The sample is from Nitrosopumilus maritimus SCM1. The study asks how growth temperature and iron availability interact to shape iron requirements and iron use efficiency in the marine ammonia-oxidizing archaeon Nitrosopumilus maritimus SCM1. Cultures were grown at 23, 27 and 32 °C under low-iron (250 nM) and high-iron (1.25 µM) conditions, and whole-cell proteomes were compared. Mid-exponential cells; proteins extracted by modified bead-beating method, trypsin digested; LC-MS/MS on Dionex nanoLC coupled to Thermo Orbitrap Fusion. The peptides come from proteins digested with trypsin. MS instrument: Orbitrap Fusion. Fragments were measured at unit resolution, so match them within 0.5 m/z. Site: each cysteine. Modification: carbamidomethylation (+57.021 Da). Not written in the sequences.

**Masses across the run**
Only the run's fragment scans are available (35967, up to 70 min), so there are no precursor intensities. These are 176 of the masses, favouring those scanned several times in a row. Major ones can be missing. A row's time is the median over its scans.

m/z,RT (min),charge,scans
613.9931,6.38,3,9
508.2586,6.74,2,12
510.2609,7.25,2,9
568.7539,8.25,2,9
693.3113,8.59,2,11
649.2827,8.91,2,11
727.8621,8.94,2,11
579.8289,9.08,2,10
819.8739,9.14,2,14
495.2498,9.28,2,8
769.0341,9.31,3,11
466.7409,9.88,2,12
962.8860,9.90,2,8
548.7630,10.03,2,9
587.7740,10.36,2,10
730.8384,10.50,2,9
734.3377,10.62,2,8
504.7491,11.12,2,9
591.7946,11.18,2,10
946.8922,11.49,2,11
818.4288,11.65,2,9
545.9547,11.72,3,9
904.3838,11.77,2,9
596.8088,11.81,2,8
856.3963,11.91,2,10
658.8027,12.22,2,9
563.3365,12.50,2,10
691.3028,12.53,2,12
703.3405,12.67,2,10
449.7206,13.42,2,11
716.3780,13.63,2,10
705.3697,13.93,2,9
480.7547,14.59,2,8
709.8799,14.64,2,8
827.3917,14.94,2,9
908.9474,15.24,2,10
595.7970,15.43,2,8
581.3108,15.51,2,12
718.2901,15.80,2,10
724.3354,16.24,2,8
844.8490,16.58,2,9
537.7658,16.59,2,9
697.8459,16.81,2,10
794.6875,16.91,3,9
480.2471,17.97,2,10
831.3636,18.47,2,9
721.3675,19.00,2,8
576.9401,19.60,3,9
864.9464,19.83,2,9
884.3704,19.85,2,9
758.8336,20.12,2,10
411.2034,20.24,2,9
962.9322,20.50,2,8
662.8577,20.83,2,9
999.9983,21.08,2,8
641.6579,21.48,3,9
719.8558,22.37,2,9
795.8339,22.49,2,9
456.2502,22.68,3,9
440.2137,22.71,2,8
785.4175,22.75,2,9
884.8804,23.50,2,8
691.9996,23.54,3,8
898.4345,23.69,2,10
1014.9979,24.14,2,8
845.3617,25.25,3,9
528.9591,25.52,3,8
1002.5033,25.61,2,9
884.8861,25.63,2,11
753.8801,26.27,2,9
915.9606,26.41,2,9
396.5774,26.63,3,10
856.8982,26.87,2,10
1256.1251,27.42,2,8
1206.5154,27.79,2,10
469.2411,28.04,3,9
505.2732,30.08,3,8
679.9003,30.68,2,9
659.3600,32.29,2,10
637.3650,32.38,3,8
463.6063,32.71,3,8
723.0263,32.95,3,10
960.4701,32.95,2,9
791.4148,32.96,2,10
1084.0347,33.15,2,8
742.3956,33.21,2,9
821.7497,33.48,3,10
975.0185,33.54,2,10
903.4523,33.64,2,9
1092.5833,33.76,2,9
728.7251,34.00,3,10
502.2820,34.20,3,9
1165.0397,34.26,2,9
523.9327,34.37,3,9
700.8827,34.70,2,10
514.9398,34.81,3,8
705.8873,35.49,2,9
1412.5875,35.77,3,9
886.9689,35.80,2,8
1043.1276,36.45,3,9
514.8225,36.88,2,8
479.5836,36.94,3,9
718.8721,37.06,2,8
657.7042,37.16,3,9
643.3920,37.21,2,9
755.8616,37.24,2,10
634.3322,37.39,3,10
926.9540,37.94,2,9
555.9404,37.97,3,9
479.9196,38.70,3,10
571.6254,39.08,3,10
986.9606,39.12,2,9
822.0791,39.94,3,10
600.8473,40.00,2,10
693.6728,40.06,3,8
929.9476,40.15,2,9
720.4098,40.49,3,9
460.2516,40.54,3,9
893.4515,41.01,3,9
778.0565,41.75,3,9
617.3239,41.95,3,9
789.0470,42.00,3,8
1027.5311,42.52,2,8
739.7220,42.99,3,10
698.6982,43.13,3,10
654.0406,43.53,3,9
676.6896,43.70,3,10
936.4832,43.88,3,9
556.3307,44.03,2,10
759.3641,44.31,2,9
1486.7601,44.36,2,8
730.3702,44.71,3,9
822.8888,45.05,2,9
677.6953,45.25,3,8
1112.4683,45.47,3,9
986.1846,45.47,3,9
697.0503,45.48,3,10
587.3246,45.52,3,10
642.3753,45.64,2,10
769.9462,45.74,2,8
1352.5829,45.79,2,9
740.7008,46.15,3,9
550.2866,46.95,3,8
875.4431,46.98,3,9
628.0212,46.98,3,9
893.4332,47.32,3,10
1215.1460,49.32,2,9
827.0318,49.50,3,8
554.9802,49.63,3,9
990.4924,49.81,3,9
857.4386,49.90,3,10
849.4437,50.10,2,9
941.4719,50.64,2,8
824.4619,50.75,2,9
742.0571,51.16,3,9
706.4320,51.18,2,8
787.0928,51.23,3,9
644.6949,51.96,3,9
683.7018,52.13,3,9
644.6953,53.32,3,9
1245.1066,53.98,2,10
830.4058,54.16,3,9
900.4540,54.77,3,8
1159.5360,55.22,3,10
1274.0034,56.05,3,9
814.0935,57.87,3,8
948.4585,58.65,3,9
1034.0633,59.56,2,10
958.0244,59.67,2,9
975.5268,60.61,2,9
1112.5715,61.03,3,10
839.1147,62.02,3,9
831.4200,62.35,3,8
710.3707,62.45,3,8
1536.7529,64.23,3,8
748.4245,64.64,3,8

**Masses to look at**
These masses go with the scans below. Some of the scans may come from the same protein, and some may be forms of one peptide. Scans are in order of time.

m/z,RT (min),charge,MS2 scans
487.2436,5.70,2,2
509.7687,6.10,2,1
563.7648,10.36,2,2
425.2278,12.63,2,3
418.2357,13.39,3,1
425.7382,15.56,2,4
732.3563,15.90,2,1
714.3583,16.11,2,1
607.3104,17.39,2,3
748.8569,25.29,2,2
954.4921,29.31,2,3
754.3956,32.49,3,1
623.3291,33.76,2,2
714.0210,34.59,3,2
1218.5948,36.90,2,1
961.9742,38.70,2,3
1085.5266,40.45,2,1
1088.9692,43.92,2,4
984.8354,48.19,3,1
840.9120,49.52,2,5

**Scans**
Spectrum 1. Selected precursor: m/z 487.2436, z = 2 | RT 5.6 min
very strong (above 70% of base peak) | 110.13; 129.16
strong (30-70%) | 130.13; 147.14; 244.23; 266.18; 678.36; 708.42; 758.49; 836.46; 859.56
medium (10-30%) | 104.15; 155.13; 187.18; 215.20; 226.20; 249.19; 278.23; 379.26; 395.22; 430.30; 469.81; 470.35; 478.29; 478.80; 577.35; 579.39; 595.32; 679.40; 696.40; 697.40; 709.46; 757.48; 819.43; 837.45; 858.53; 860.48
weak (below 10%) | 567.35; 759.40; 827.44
Fragment matches:
mz,ion
129.16,y1-H2O
147.14,y1
678.36,b6-H2O
266.18,b2
708.42,y6
836.46,y7
278.23,y2
104.15,M immonium
696.40,b6
249.19,b2-NH3
595.32,b5
837.45,y7+i
379.26,y3
819.43,y7-NH3
478.29,prec-H2O^2
709.46,y6+i
579.39,y5
697.40,b6+i
577.35,b5-H2O
395.22,b3
827.44,b7
567.35,a5
Putative peptide: HQESLTMK
Est. probability: 0.99

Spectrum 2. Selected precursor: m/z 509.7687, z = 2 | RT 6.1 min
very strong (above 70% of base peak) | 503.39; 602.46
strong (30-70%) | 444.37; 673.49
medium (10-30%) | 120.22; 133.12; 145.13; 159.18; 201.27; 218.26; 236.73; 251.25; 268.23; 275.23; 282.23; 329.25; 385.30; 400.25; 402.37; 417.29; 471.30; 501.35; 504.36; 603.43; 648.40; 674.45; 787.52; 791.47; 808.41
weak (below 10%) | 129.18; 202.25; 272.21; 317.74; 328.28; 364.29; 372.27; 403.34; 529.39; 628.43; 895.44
Fragment matches:
mz,ion
503.39,y5
602.46,y6
673.49,y7
603.43,y6+i
402.37,y4
504.36,y5+i
400.25,b5-NH3
417.29,b5
787.52,y8
329.25,b4-NH3
385.30,y4-NH3 or y8-H2O^2
145.13,b2
403.34,y4+i
Putative peptide: SGSNAVTGAVR
Est. probability: 0.99

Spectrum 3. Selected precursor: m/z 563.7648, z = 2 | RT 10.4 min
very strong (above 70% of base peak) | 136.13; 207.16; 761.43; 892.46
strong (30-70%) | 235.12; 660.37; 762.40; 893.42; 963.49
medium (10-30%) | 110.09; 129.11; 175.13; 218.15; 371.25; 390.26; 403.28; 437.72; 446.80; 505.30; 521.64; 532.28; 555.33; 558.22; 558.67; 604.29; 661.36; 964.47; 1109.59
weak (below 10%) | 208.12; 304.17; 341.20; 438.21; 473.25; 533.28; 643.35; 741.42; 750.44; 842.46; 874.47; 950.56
Fragment matches:
mz,ion
892.46,y7
761.43,y6
207.16,a2
235.12,b2
893.42,y7+i
660.37,y5
762.40,y6+i
963.49,y8
532.28,y4
964.47,y8+i
175.13,y1
661.36,y5+i
218.15,b2-NH3
403.28,y3
446.80,y7^2
437.72,y7-H2O^2
304.17,y2
533.28,y4+i
643.35,y5-NH3
874.47,y7-H2O
473.25,y8-H2O^2
Putative peptide: YAMTQEVER
Est. probability: 0.99

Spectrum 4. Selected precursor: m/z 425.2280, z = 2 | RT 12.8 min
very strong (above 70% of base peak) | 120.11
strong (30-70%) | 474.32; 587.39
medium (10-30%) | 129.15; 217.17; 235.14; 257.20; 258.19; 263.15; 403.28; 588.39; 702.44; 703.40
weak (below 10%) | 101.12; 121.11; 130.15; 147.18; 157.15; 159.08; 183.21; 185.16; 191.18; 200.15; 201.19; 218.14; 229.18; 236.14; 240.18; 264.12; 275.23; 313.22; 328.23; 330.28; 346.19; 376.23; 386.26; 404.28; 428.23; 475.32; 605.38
Fragment matches:
mz,ion
587.39,y6
474.32,y5
702.44,y7
263.15,b2
403.28,y4
235.14,a2
258.19,y2-NH3
129.15,y1-H2O
257.20,y2-H2O
588.39,y6+i
703.40,b7
275.23,y2
475.32,y5+i
147.18,y1
346.19,y3
328.23,y3-H2O
404.28,y4+i
376.23,b3
386.26,y4-NH3
Putative peptide: FDLAGAQK
Est. probability: 0.99

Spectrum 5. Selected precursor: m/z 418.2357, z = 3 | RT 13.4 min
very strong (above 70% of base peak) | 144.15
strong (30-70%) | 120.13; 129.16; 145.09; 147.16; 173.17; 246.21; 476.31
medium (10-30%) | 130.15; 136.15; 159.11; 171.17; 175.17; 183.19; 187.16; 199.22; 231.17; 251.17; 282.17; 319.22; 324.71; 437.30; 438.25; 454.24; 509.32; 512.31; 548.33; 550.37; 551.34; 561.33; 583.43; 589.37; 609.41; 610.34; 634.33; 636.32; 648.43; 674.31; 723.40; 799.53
Fragment matches:
mz,ion
147.16,y1
129.16,y1-H2O
246.21,y2
476.31,y4
551.34,b6
589.37,y5
454.24,b5
799.53,y7
171.17,b2-H2O
Putative peptide: TSGHAPLLTEVK
Est. probability: 0.99

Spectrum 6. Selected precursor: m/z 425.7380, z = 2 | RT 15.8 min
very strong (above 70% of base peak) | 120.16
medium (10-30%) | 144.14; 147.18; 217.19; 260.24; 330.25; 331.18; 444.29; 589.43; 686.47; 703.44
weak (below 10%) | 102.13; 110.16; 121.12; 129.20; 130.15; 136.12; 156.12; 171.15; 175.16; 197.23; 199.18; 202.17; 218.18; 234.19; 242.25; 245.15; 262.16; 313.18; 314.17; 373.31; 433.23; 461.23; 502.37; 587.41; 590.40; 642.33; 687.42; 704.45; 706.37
Fragment matches:
mz,ion
589.43,y5
703.44,y6
147.18,y1
686.47,b6-H2O or y6-NH3
260.24,y2
130.15,y1-NH3
129.20,y1-H2O
262.16,b2
373.31,y3
245.15,b2-NH3
234.19,a2
590.40,y5+i
461.23,b4-NH3
242.25,y2-H2O
502.37,y4
Putative peptide: FNSELIK
Est. probability: 0.99

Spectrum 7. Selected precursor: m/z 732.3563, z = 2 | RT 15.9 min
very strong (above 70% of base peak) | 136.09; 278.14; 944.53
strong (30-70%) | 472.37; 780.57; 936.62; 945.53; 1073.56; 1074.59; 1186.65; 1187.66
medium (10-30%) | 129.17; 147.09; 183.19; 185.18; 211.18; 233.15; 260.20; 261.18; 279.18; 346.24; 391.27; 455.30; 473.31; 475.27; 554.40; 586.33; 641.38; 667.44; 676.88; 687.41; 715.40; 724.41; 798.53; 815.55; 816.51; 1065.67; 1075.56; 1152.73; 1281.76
Fragment matches:
mz,ion
278.14,b2
944.53,y8
472.37,y4
1073.56,y9
1186.65,y10
1074.59,y9+i
945.53,y8+i
1187.66,y10+i
687.41,y6
815.55,y7
586.33,y5
260.20,y2
455.30,y4-NH3
391.27,b3
473.31,y4+i
147.09,y1
798.53,y7-NH3
816.51,y7+i
129.17,y1-H2O
Putative peptide: YNLEEQTNPDLK
Est. probability: 0.99

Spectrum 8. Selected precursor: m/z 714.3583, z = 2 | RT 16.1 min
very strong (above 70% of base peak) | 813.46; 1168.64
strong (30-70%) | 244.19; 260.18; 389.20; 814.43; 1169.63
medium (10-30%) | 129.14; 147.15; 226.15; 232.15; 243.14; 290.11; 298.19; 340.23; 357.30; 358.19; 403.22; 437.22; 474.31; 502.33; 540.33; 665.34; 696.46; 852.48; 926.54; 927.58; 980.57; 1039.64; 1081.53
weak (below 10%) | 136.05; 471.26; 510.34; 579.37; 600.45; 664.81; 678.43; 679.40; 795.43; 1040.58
Fragment matches:
mz,ion
813.46,y7
1168.64,y10
260.18,b2
814.43,y7+i
389.20,b3
1169.63,y10+i
502.33,b4
926.54,y8
1039.64,y9
927.58,y8+i
129.14,y1-H2O
232.15,a2
474.31,a4
147.15,y1
664.81,y11^2
579.37,y5
1040.58,y9+i
795.43,y7-H2O
Putative peptide: VCEIIPHAEMTK
Est. probability: 0.99

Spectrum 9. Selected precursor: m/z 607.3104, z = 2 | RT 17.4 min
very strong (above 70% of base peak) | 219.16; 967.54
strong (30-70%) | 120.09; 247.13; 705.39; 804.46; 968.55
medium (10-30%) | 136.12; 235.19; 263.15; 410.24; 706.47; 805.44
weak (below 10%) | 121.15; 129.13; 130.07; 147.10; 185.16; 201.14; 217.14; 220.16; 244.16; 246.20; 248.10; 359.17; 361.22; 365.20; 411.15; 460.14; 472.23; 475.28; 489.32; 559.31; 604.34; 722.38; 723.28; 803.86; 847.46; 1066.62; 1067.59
Fragment matches:
mz,ion
967.54,y8
219.16,a2
705.39,y6
247.13,b2
804.46,y7
136.12,Y immonium
706.47,y6+i
805.44,y7+i
410.24,b3
604.34,y5
246.20,y2
489.32,y4
147.10,y1
1066.62,y9
361.22,y3
472.23,y4-NH3
129.13,y1-H2O
475.28,y8-H2O^2
1067.59,b9
411.15,b3+i
Putative peptide: FVYVTDQDVK
Est. probability: 0.99

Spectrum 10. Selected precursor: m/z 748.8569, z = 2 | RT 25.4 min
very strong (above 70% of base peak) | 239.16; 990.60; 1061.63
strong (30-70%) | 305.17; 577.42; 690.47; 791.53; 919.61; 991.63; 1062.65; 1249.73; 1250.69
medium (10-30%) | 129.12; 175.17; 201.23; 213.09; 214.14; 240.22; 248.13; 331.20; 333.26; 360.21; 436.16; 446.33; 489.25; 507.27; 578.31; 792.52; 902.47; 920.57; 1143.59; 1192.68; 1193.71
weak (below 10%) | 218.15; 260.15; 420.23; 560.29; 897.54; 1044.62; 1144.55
Fragment matches:
mz,ion
1061.63,y10
990.60,y9
919.61,y8
1249.73,y12
305.17,b3
791.53,y7
991.63,y9+i
1062.65,y10+i
577.42,y5
1250.69,y12+i
690.47,y6
333.26,y3
248.13,b2
920.57,y8+i
1192.68,y11
446.33,y4
792.52,y7+i
489.25,b5-H2O
902.47,b9-H2O
175.17,y1
436.16,b4
507.27,b5
1193.71,y11+i
578.31,b6
1044.62,y10-NH3
560.29,b6-H2O
Putative peptide: SCGMAAQTIMLSAR
Est. probability: 0.99

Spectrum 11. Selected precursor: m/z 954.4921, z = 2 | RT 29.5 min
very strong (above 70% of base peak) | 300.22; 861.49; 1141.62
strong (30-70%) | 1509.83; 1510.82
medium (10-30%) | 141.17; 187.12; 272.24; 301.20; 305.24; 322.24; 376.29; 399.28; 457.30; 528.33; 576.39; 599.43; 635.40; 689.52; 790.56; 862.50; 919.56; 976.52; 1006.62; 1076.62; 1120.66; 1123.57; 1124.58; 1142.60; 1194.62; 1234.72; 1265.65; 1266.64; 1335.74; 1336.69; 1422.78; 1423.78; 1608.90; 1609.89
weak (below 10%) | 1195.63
Fragment matches:
mz,ion
300.22,b2
1509.83,y15
1510.82,y15+i
272.24,a2
1422.78,y14
1234.72,y12
1608.90,y16
1335.74,y13
1336.69,y13+i
1006.62,y10
1120.66,y11
376.29,y4
1609.89,y16+i
576.39,y6
399.28,b3
1423.78,y14+i
305.24,y3
790.56,y8
689.52,y7
919.56,y9
Putative peptide: LWVSSTNNSETLSLAGTK
Est. probability: 0.99

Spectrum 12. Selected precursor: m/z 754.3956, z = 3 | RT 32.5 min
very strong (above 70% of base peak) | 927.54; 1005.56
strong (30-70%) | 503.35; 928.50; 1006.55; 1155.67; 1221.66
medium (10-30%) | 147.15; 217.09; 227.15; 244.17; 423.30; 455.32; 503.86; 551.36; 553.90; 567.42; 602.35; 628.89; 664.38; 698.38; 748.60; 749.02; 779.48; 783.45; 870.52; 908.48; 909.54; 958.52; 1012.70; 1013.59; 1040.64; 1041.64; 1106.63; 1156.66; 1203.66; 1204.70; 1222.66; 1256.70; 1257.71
Fragment matches:
mz,ion
1005.56,y8
927.54,b9
503.35,y8^2
1006.55,y8+i
1221.66,y10
928.50,b9+i
1155.67,b11
1040.64,b10
1256.70,b12
567.42,b5
783.45,b7
1222.66,y10+i
748.60,prec-H2O^3
1106.63,y9
1156.66,b11+i
1203.66,y10-H2O
870.52,b8
244.17,b2
628.89,b12^2
908.48,y7
1041.64,b10+i
779.48,y6
1257.71,b12+i
147.15,y1
664.38,y5
423.30,y3
602.35,y10-H2O^2
227.15,b2-NH3
551.36,y4
553.90,y9^2
1204.70,y10-H2O+i
Putative peptide: SRPILSESGIDTPEDIQYLK
Est. probability: 0.99

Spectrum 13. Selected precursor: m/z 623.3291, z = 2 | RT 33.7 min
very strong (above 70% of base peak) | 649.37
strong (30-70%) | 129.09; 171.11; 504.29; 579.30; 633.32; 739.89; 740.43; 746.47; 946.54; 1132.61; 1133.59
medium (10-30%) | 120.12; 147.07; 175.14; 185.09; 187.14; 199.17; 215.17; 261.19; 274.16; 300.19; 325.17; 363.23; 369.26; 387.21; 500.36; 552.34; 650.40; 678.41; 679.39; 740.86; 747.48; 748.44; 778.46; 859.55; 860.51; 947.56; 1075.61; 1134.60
Fragment matches:
mz,ion
1132.61,y10
746.47,y6
946.54,y8
1133.59,y10+i
171.11,b2
504.29,y4
633.32,y5
129.09,y1-H2O
261.19,y2
859.55,y7
947.56,y8+i
747.48,y6+i
387.21,b4
300.19,b3
369.26,b4-H2O
147.07,y1
500.36,b5
1075.61,y9
860.51,y7+i
Putative peptide: IGESLLEGWNK
Est. probability: 0.99

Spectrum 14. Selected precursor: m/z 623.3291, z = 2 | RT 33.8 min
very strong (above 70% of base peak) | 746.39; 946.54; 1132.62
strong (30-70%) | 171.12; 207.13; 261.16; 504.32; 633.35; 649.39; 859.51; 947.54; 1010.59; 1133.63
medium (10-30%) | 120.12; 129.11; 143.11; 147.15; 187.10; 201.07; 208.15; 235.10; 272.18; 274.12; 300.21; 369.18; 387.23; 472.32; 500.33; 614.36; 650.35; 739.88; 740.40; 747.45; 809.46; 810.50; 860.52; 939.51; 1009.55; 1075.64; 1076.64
Same precursor as scan 13 and at about the same time. Recurring here: that scan's y2, y4, y5, y6, y7, y8, y9 and y10.
Fragment matches:
mz,ion
1132.62,y10
946.54,y8
746.39,y6
504.32,y4
1133.63,y10+i
171.12,b2
633.35,y5
947.54,y8+i
859.51,y7
261.16,y2
300.21,b3
747.45,y6+i
369.18,b4-H2O
1075.64,y9
387.23,b4
129.11,y1-H2O
1076.64,y9+i
860.52,y7+i
147.15,y1
500.33,b5
143.11,a2
272.18,a3
472.32,a5
614.36,prec-H2O^2
Putative peptide: IGESLLEGWNK
Est. probability: 0.99

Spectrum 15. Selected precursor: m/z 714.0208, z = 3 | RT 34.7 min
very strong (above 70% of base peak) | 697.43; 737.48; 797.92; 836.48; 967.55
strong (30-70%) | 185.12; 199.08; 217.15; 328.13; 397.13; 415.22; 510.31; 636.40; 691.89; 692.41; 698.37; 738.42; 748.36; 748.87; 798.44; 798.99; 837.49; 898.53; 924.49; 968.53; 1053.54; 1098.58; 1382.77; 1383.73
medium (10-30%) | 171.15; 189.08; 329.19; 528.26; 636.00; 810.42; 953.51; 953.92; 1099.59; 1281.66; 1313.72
Fragment matches:
mz,ion
697.43,y6
797.92,y14^2
415.22,b4-H2O
748.36,y13^2
1053.54,y9
691.89,y12^2
217.15,b2
698.37,y6+i
1382.77,y12
924.49,y8
1383.73,y12+i
810.42,y7
189.08,a2
1281.66,y11
1313.72,b12-NH3
528.26,b5-H2O
953.51,y17-H2O^2
Putative peptide: ESESIVITDLENLPNHSDK
Est. probability: 0.99

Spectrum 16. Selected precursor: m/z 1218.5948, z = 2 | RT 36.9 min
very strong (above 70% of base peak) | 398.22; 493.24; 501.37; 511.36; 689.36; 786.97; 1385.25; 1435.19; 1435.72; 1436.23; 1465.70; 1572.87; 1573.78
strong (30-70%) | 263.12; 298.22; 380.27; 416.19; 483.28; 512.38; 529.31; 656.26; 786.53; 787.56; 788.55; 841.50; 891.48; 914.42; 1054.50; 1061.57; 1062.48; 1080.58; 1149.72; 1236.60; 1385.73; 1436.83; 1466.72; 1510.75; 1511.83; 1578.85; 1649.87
Fragment matches:
mz,ion
1465.70,y13
689.36,y6
1080.58,y9
1578.85,y14
787.56,b7
1649.87,y15
1236.60,y11
1466.72,y13+i
656.26,b6
Putative peptide: LVNNSQMAINDGVYEVEGNLEK
Est. probability: 0.90

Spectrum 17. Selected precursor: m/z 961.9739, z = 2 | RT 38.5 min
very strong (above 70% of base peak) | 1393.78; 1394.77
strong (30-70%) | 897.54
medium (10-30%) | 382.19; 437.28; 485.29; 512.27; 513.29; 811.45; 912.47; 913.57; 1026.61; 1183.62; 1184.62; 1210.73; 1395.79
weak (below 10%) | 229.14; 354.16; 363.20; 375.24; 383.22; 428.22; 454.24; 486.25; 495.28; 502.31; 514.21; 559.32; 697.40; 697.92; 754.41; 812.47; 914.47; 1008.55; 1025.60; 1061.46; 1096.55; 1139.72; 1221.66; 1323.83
Fragment matches:
mz,ion
1393.78,y13
912.47,y8
1183.62,y11
513.29,b6-NH3
811.45,y7
512.27,b6-H2O
1184.62,y11+i
913.57,y8+i
502.31,a6
1025.60,y9
1096.55,y10
754.41,y6
229.14,b3-NH3
812.47,y7+i
514.21,b6-NH3+i
1008.55,y9-NH3
697.40,y13^2
Putative peptide: GMGNGLPISAITGPSEYMK
Est. probability: 0.90

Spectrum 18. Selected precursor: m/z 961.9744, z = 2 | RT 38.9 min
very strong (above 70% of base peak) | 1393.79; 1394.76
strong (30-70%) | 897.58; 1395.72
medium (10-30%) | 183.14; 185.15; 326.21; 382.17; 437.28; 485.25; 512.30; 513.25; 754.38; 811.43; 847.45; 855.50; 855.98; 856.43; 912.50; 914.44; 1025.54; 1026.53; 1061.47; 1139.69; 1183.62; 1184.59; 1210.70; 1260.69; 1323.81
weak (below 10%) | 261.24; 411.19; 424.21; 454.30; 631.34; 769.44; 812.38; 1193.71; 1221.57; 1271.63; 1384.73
The same precursor as scan 17 and at about the same time. Recurring here: scan 17's y6, y7, y8, y9, y11 and y13.
Fragment matches:
mz,ion
1393.79,y13
912.50,y8
811.43,y7
512.30,b6-H2O
1183.62,y11
1184.59,y11+i
754.38,y6
1025.54,y9
424.21,y3-NH3
812.38,y7+i
261.24,y2-NH3
Putative peptide: GMGNGLPISAITGPSEYMK
Est. probability: 0.90

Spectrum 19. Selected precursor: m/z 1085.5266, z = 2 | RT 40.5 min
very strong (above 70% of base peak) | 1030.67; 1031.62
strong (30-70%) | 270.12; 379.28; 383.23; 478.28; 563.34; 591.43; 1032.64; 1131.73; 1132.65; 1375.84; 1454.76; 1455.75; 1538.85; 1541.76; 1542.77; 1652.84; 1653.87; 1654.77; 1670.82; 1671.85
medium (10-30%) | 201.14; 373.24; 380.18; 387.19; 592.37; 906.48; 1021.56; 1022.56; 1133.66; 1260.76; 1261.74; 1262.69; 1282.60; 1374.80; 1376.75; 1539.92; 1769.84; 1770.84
Fragment matches:
mz,ion
1542.77,y14+i
270.12,b3-H2O
1541.76,y14
1671.85,y15+i
563.34,y5
383.23,b4-H2O
1670.82,y15
1454.76,y13
1455.75,y13+i
1282.60,y11
1770.84,y16+i
906.48,y8
1769.84,y16
373.24,a4
1021.56,y9
201.14,b2
Putative peptide: LSSIVESGDNFDETISSLEK
Est. probability: 0.90

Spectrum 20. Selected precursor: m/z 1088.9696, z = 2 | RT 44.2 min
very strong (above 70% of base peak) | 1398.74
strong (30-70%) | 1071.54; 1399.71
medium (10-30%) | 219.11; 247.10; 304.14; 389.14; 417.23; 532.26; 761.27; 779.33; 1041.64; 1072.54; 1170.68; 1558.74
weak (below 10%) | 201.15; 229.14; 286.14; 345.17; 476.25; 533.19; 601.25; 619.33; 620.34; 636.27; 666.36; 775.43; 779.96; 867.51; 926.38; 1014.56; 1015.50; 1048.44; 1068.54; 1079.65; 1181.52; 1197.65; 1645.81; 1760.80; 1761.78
Fragment matches:
mz,ion
1398.74,y12
1071.54,y9
1399.71,y12+i
304.14,b3
1072.54,y9+i
532.26,b5
1170.68,y10
417.23,b4
247.10,b2
1558.74,y13
389.14,a4
761.27,b7-H2O
219.11,a2
779.33,b7
619.33,b6
867.51,y7
1760.80,y15
1014.56,y8
601.25,b6-H2O
1645.81,y14
1761.78,y15+i
229.14,b2-H2O
1015.50,y8+i
201.15,y2-NH3
779.96,y13^2
286.14,b3-H2O
Putative peptide: DMGLDSCPMVGFEYDELAK
Est. probability: 0.99

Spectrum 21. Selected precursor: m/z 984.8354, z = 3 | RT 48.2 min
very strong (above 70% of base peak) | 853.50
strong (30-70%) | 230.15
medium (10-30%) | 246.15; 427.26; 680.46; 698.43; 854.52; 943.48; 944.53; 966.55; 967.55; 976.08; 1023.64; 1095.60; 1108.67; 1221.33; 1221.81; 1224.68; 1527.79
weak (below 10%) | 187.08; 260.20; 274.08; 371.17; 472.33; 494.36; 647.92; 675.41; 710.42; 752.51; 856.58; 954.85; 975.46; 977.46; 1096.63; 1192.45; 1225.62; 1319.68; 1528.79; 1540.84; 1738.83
Fragment matches:
mz,ion
230.15,b4-H2O^2
967.55,b8-H2O
1108.67,y20-H2O^2
975.46,y18-H2O^2
856.58,b7
Putative peptide: LSYLIEHEFIIKNTDGETTLSANSEK
Est. probability: 0.60

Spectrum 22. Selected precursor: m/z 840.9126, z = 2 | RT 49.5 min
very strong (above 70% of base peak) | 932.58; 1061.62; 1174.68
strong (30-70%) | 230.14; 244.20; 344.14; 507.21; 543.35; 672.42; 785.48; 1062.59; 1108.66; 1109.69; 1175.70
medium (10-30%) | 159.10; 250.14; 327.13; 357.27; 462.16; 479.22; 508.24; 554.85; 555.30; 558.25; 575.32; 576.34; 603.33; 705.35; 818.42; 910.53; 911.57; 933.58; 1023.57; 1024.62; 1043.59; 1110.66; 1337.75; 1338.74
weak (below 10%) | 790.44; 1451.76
Fragment matches:
mz,ion
1061.62,y9
1174.68,y10
932.58,y8
230.14,b2
244.20,y2
507.21,b4
344.14,b3
1062.59,y9+i
543.35,y5
1175.70,y10+i
672.42,y6
785.48,y7
1337.75,y11
933.58,y8+i
357.27,y3
479.22,a4
1338.74,y11+i
327.13,b3-NH3
1043.59,y9-H2O
603.33,b5-NH3
508.24,b4+i
1451.76,y12
Putative peptide: NDNYLEFLEGELPK
Est. probability: 0.99

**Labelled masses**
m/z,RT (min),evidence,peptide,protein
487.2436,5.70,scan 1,HQESLTMK,Aminotransferase class-III (A9A1S7)
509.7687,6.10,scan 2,SGSNAVTGAVR,Aminotransferase class-III (A9A1S7)
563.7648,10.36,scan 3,YAMTQEVER,Precorrin-3B C17-methyltransferase (A9A2X1)
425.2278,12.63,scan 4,FDLAGAQK,Aminotransferase class-III (A9A1S7)
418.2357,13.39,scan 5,TSGHAPLLTEVK,indole-3-glycerol-phosphate synthase (A9A299)
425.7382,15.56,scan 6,FNSELIK,Aminotransferase class-III (A9A1S7)
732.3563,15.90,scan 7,YNLEEQTNPDLK,Precorrin-3B C17-methyltransferase (A9A2X1)
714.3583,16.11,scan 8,VCEIIPHAEMTK,Aminotransferase class-III (A9A1S7)
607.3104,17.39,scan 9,FVYVTDQDVK,Nitroreductase (A9A472)
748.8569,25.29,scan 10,SCGMAAQTIMLSAR,Nitroreductase (A9A472)
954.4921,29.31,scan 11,LWVSSTNNSETLSLAGTK,Aminotransferase class-III (A9A1S7)
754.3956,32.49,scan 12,SRPILSESGIDTPEDIQYLK,indole-3-glycerol-phosphate synthase (A9A299)
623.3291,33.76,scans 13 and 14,IGESLLEGWNK,Aminotransferase class-III (A9A1S7)
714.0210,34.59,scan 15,ESESIVITDLENLPNHSDK,Precorrin-3B C17-methyltransferase (A9A2X1)
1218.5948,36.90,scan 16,LVNNSQMAINDGVYEVEGNLEK,indole-3-glycerol-phosphate synthase (A9A299)
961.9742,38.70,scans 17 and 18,GMGNGLPISAITGPSEYMK,Aminotransferase class-III (A9A1S7)
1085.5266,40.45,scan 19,LSSIVESGDNFDETISSLEK,HTH arsR-type domain-containing protein (A9A438)
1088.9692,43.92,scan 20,DMGLDSCPMVGFEYDELAK,Nitroreductase (A9A472)
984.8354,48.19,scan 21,LSYLIEHEFIIKNTDGETTLSANSEK (uncertain),"HTH arsR-type domain-containing protein (A9A438), if the peptide is right"
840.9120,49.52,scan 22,NDNYLEFLEGELPK,Aminotransferase class-III (A9A1S7)

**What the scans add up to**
- Scans 1, 2, 4, 6, 8, 11, 13, 14, 17, 18 and 22: 9 peptides of Aminotransferase class-III (Nmar_0148, A9A1S7). These scans cover residues 108-119, 123-133, 170-176, 240-247, 261-279, 284-301, 319-329, 356-363 and 414-427 of its 442 residues.
- Scans 3, 7 and 15: 3 peptides of Precorrin-3B C17-methyltransferase (Nmar_1752, A9A2X1). These scans cover residues 54-62, 203-221 and 252-263 of its 264 residues.
- Scans 5, 12 and 16: 3 peptides of indole-3-glycerol-phosphate synthase (Nmar_0914, A9A299). These scans cover residues 9-30, 41-52 and 209-228 of its 258 residues.
- Scans 9, 10 and 20: 3 peptides of Nitroreductase (Nmar_0360, A9A472). These scans cover residues 48-57 and 127-159 of its 200 residues.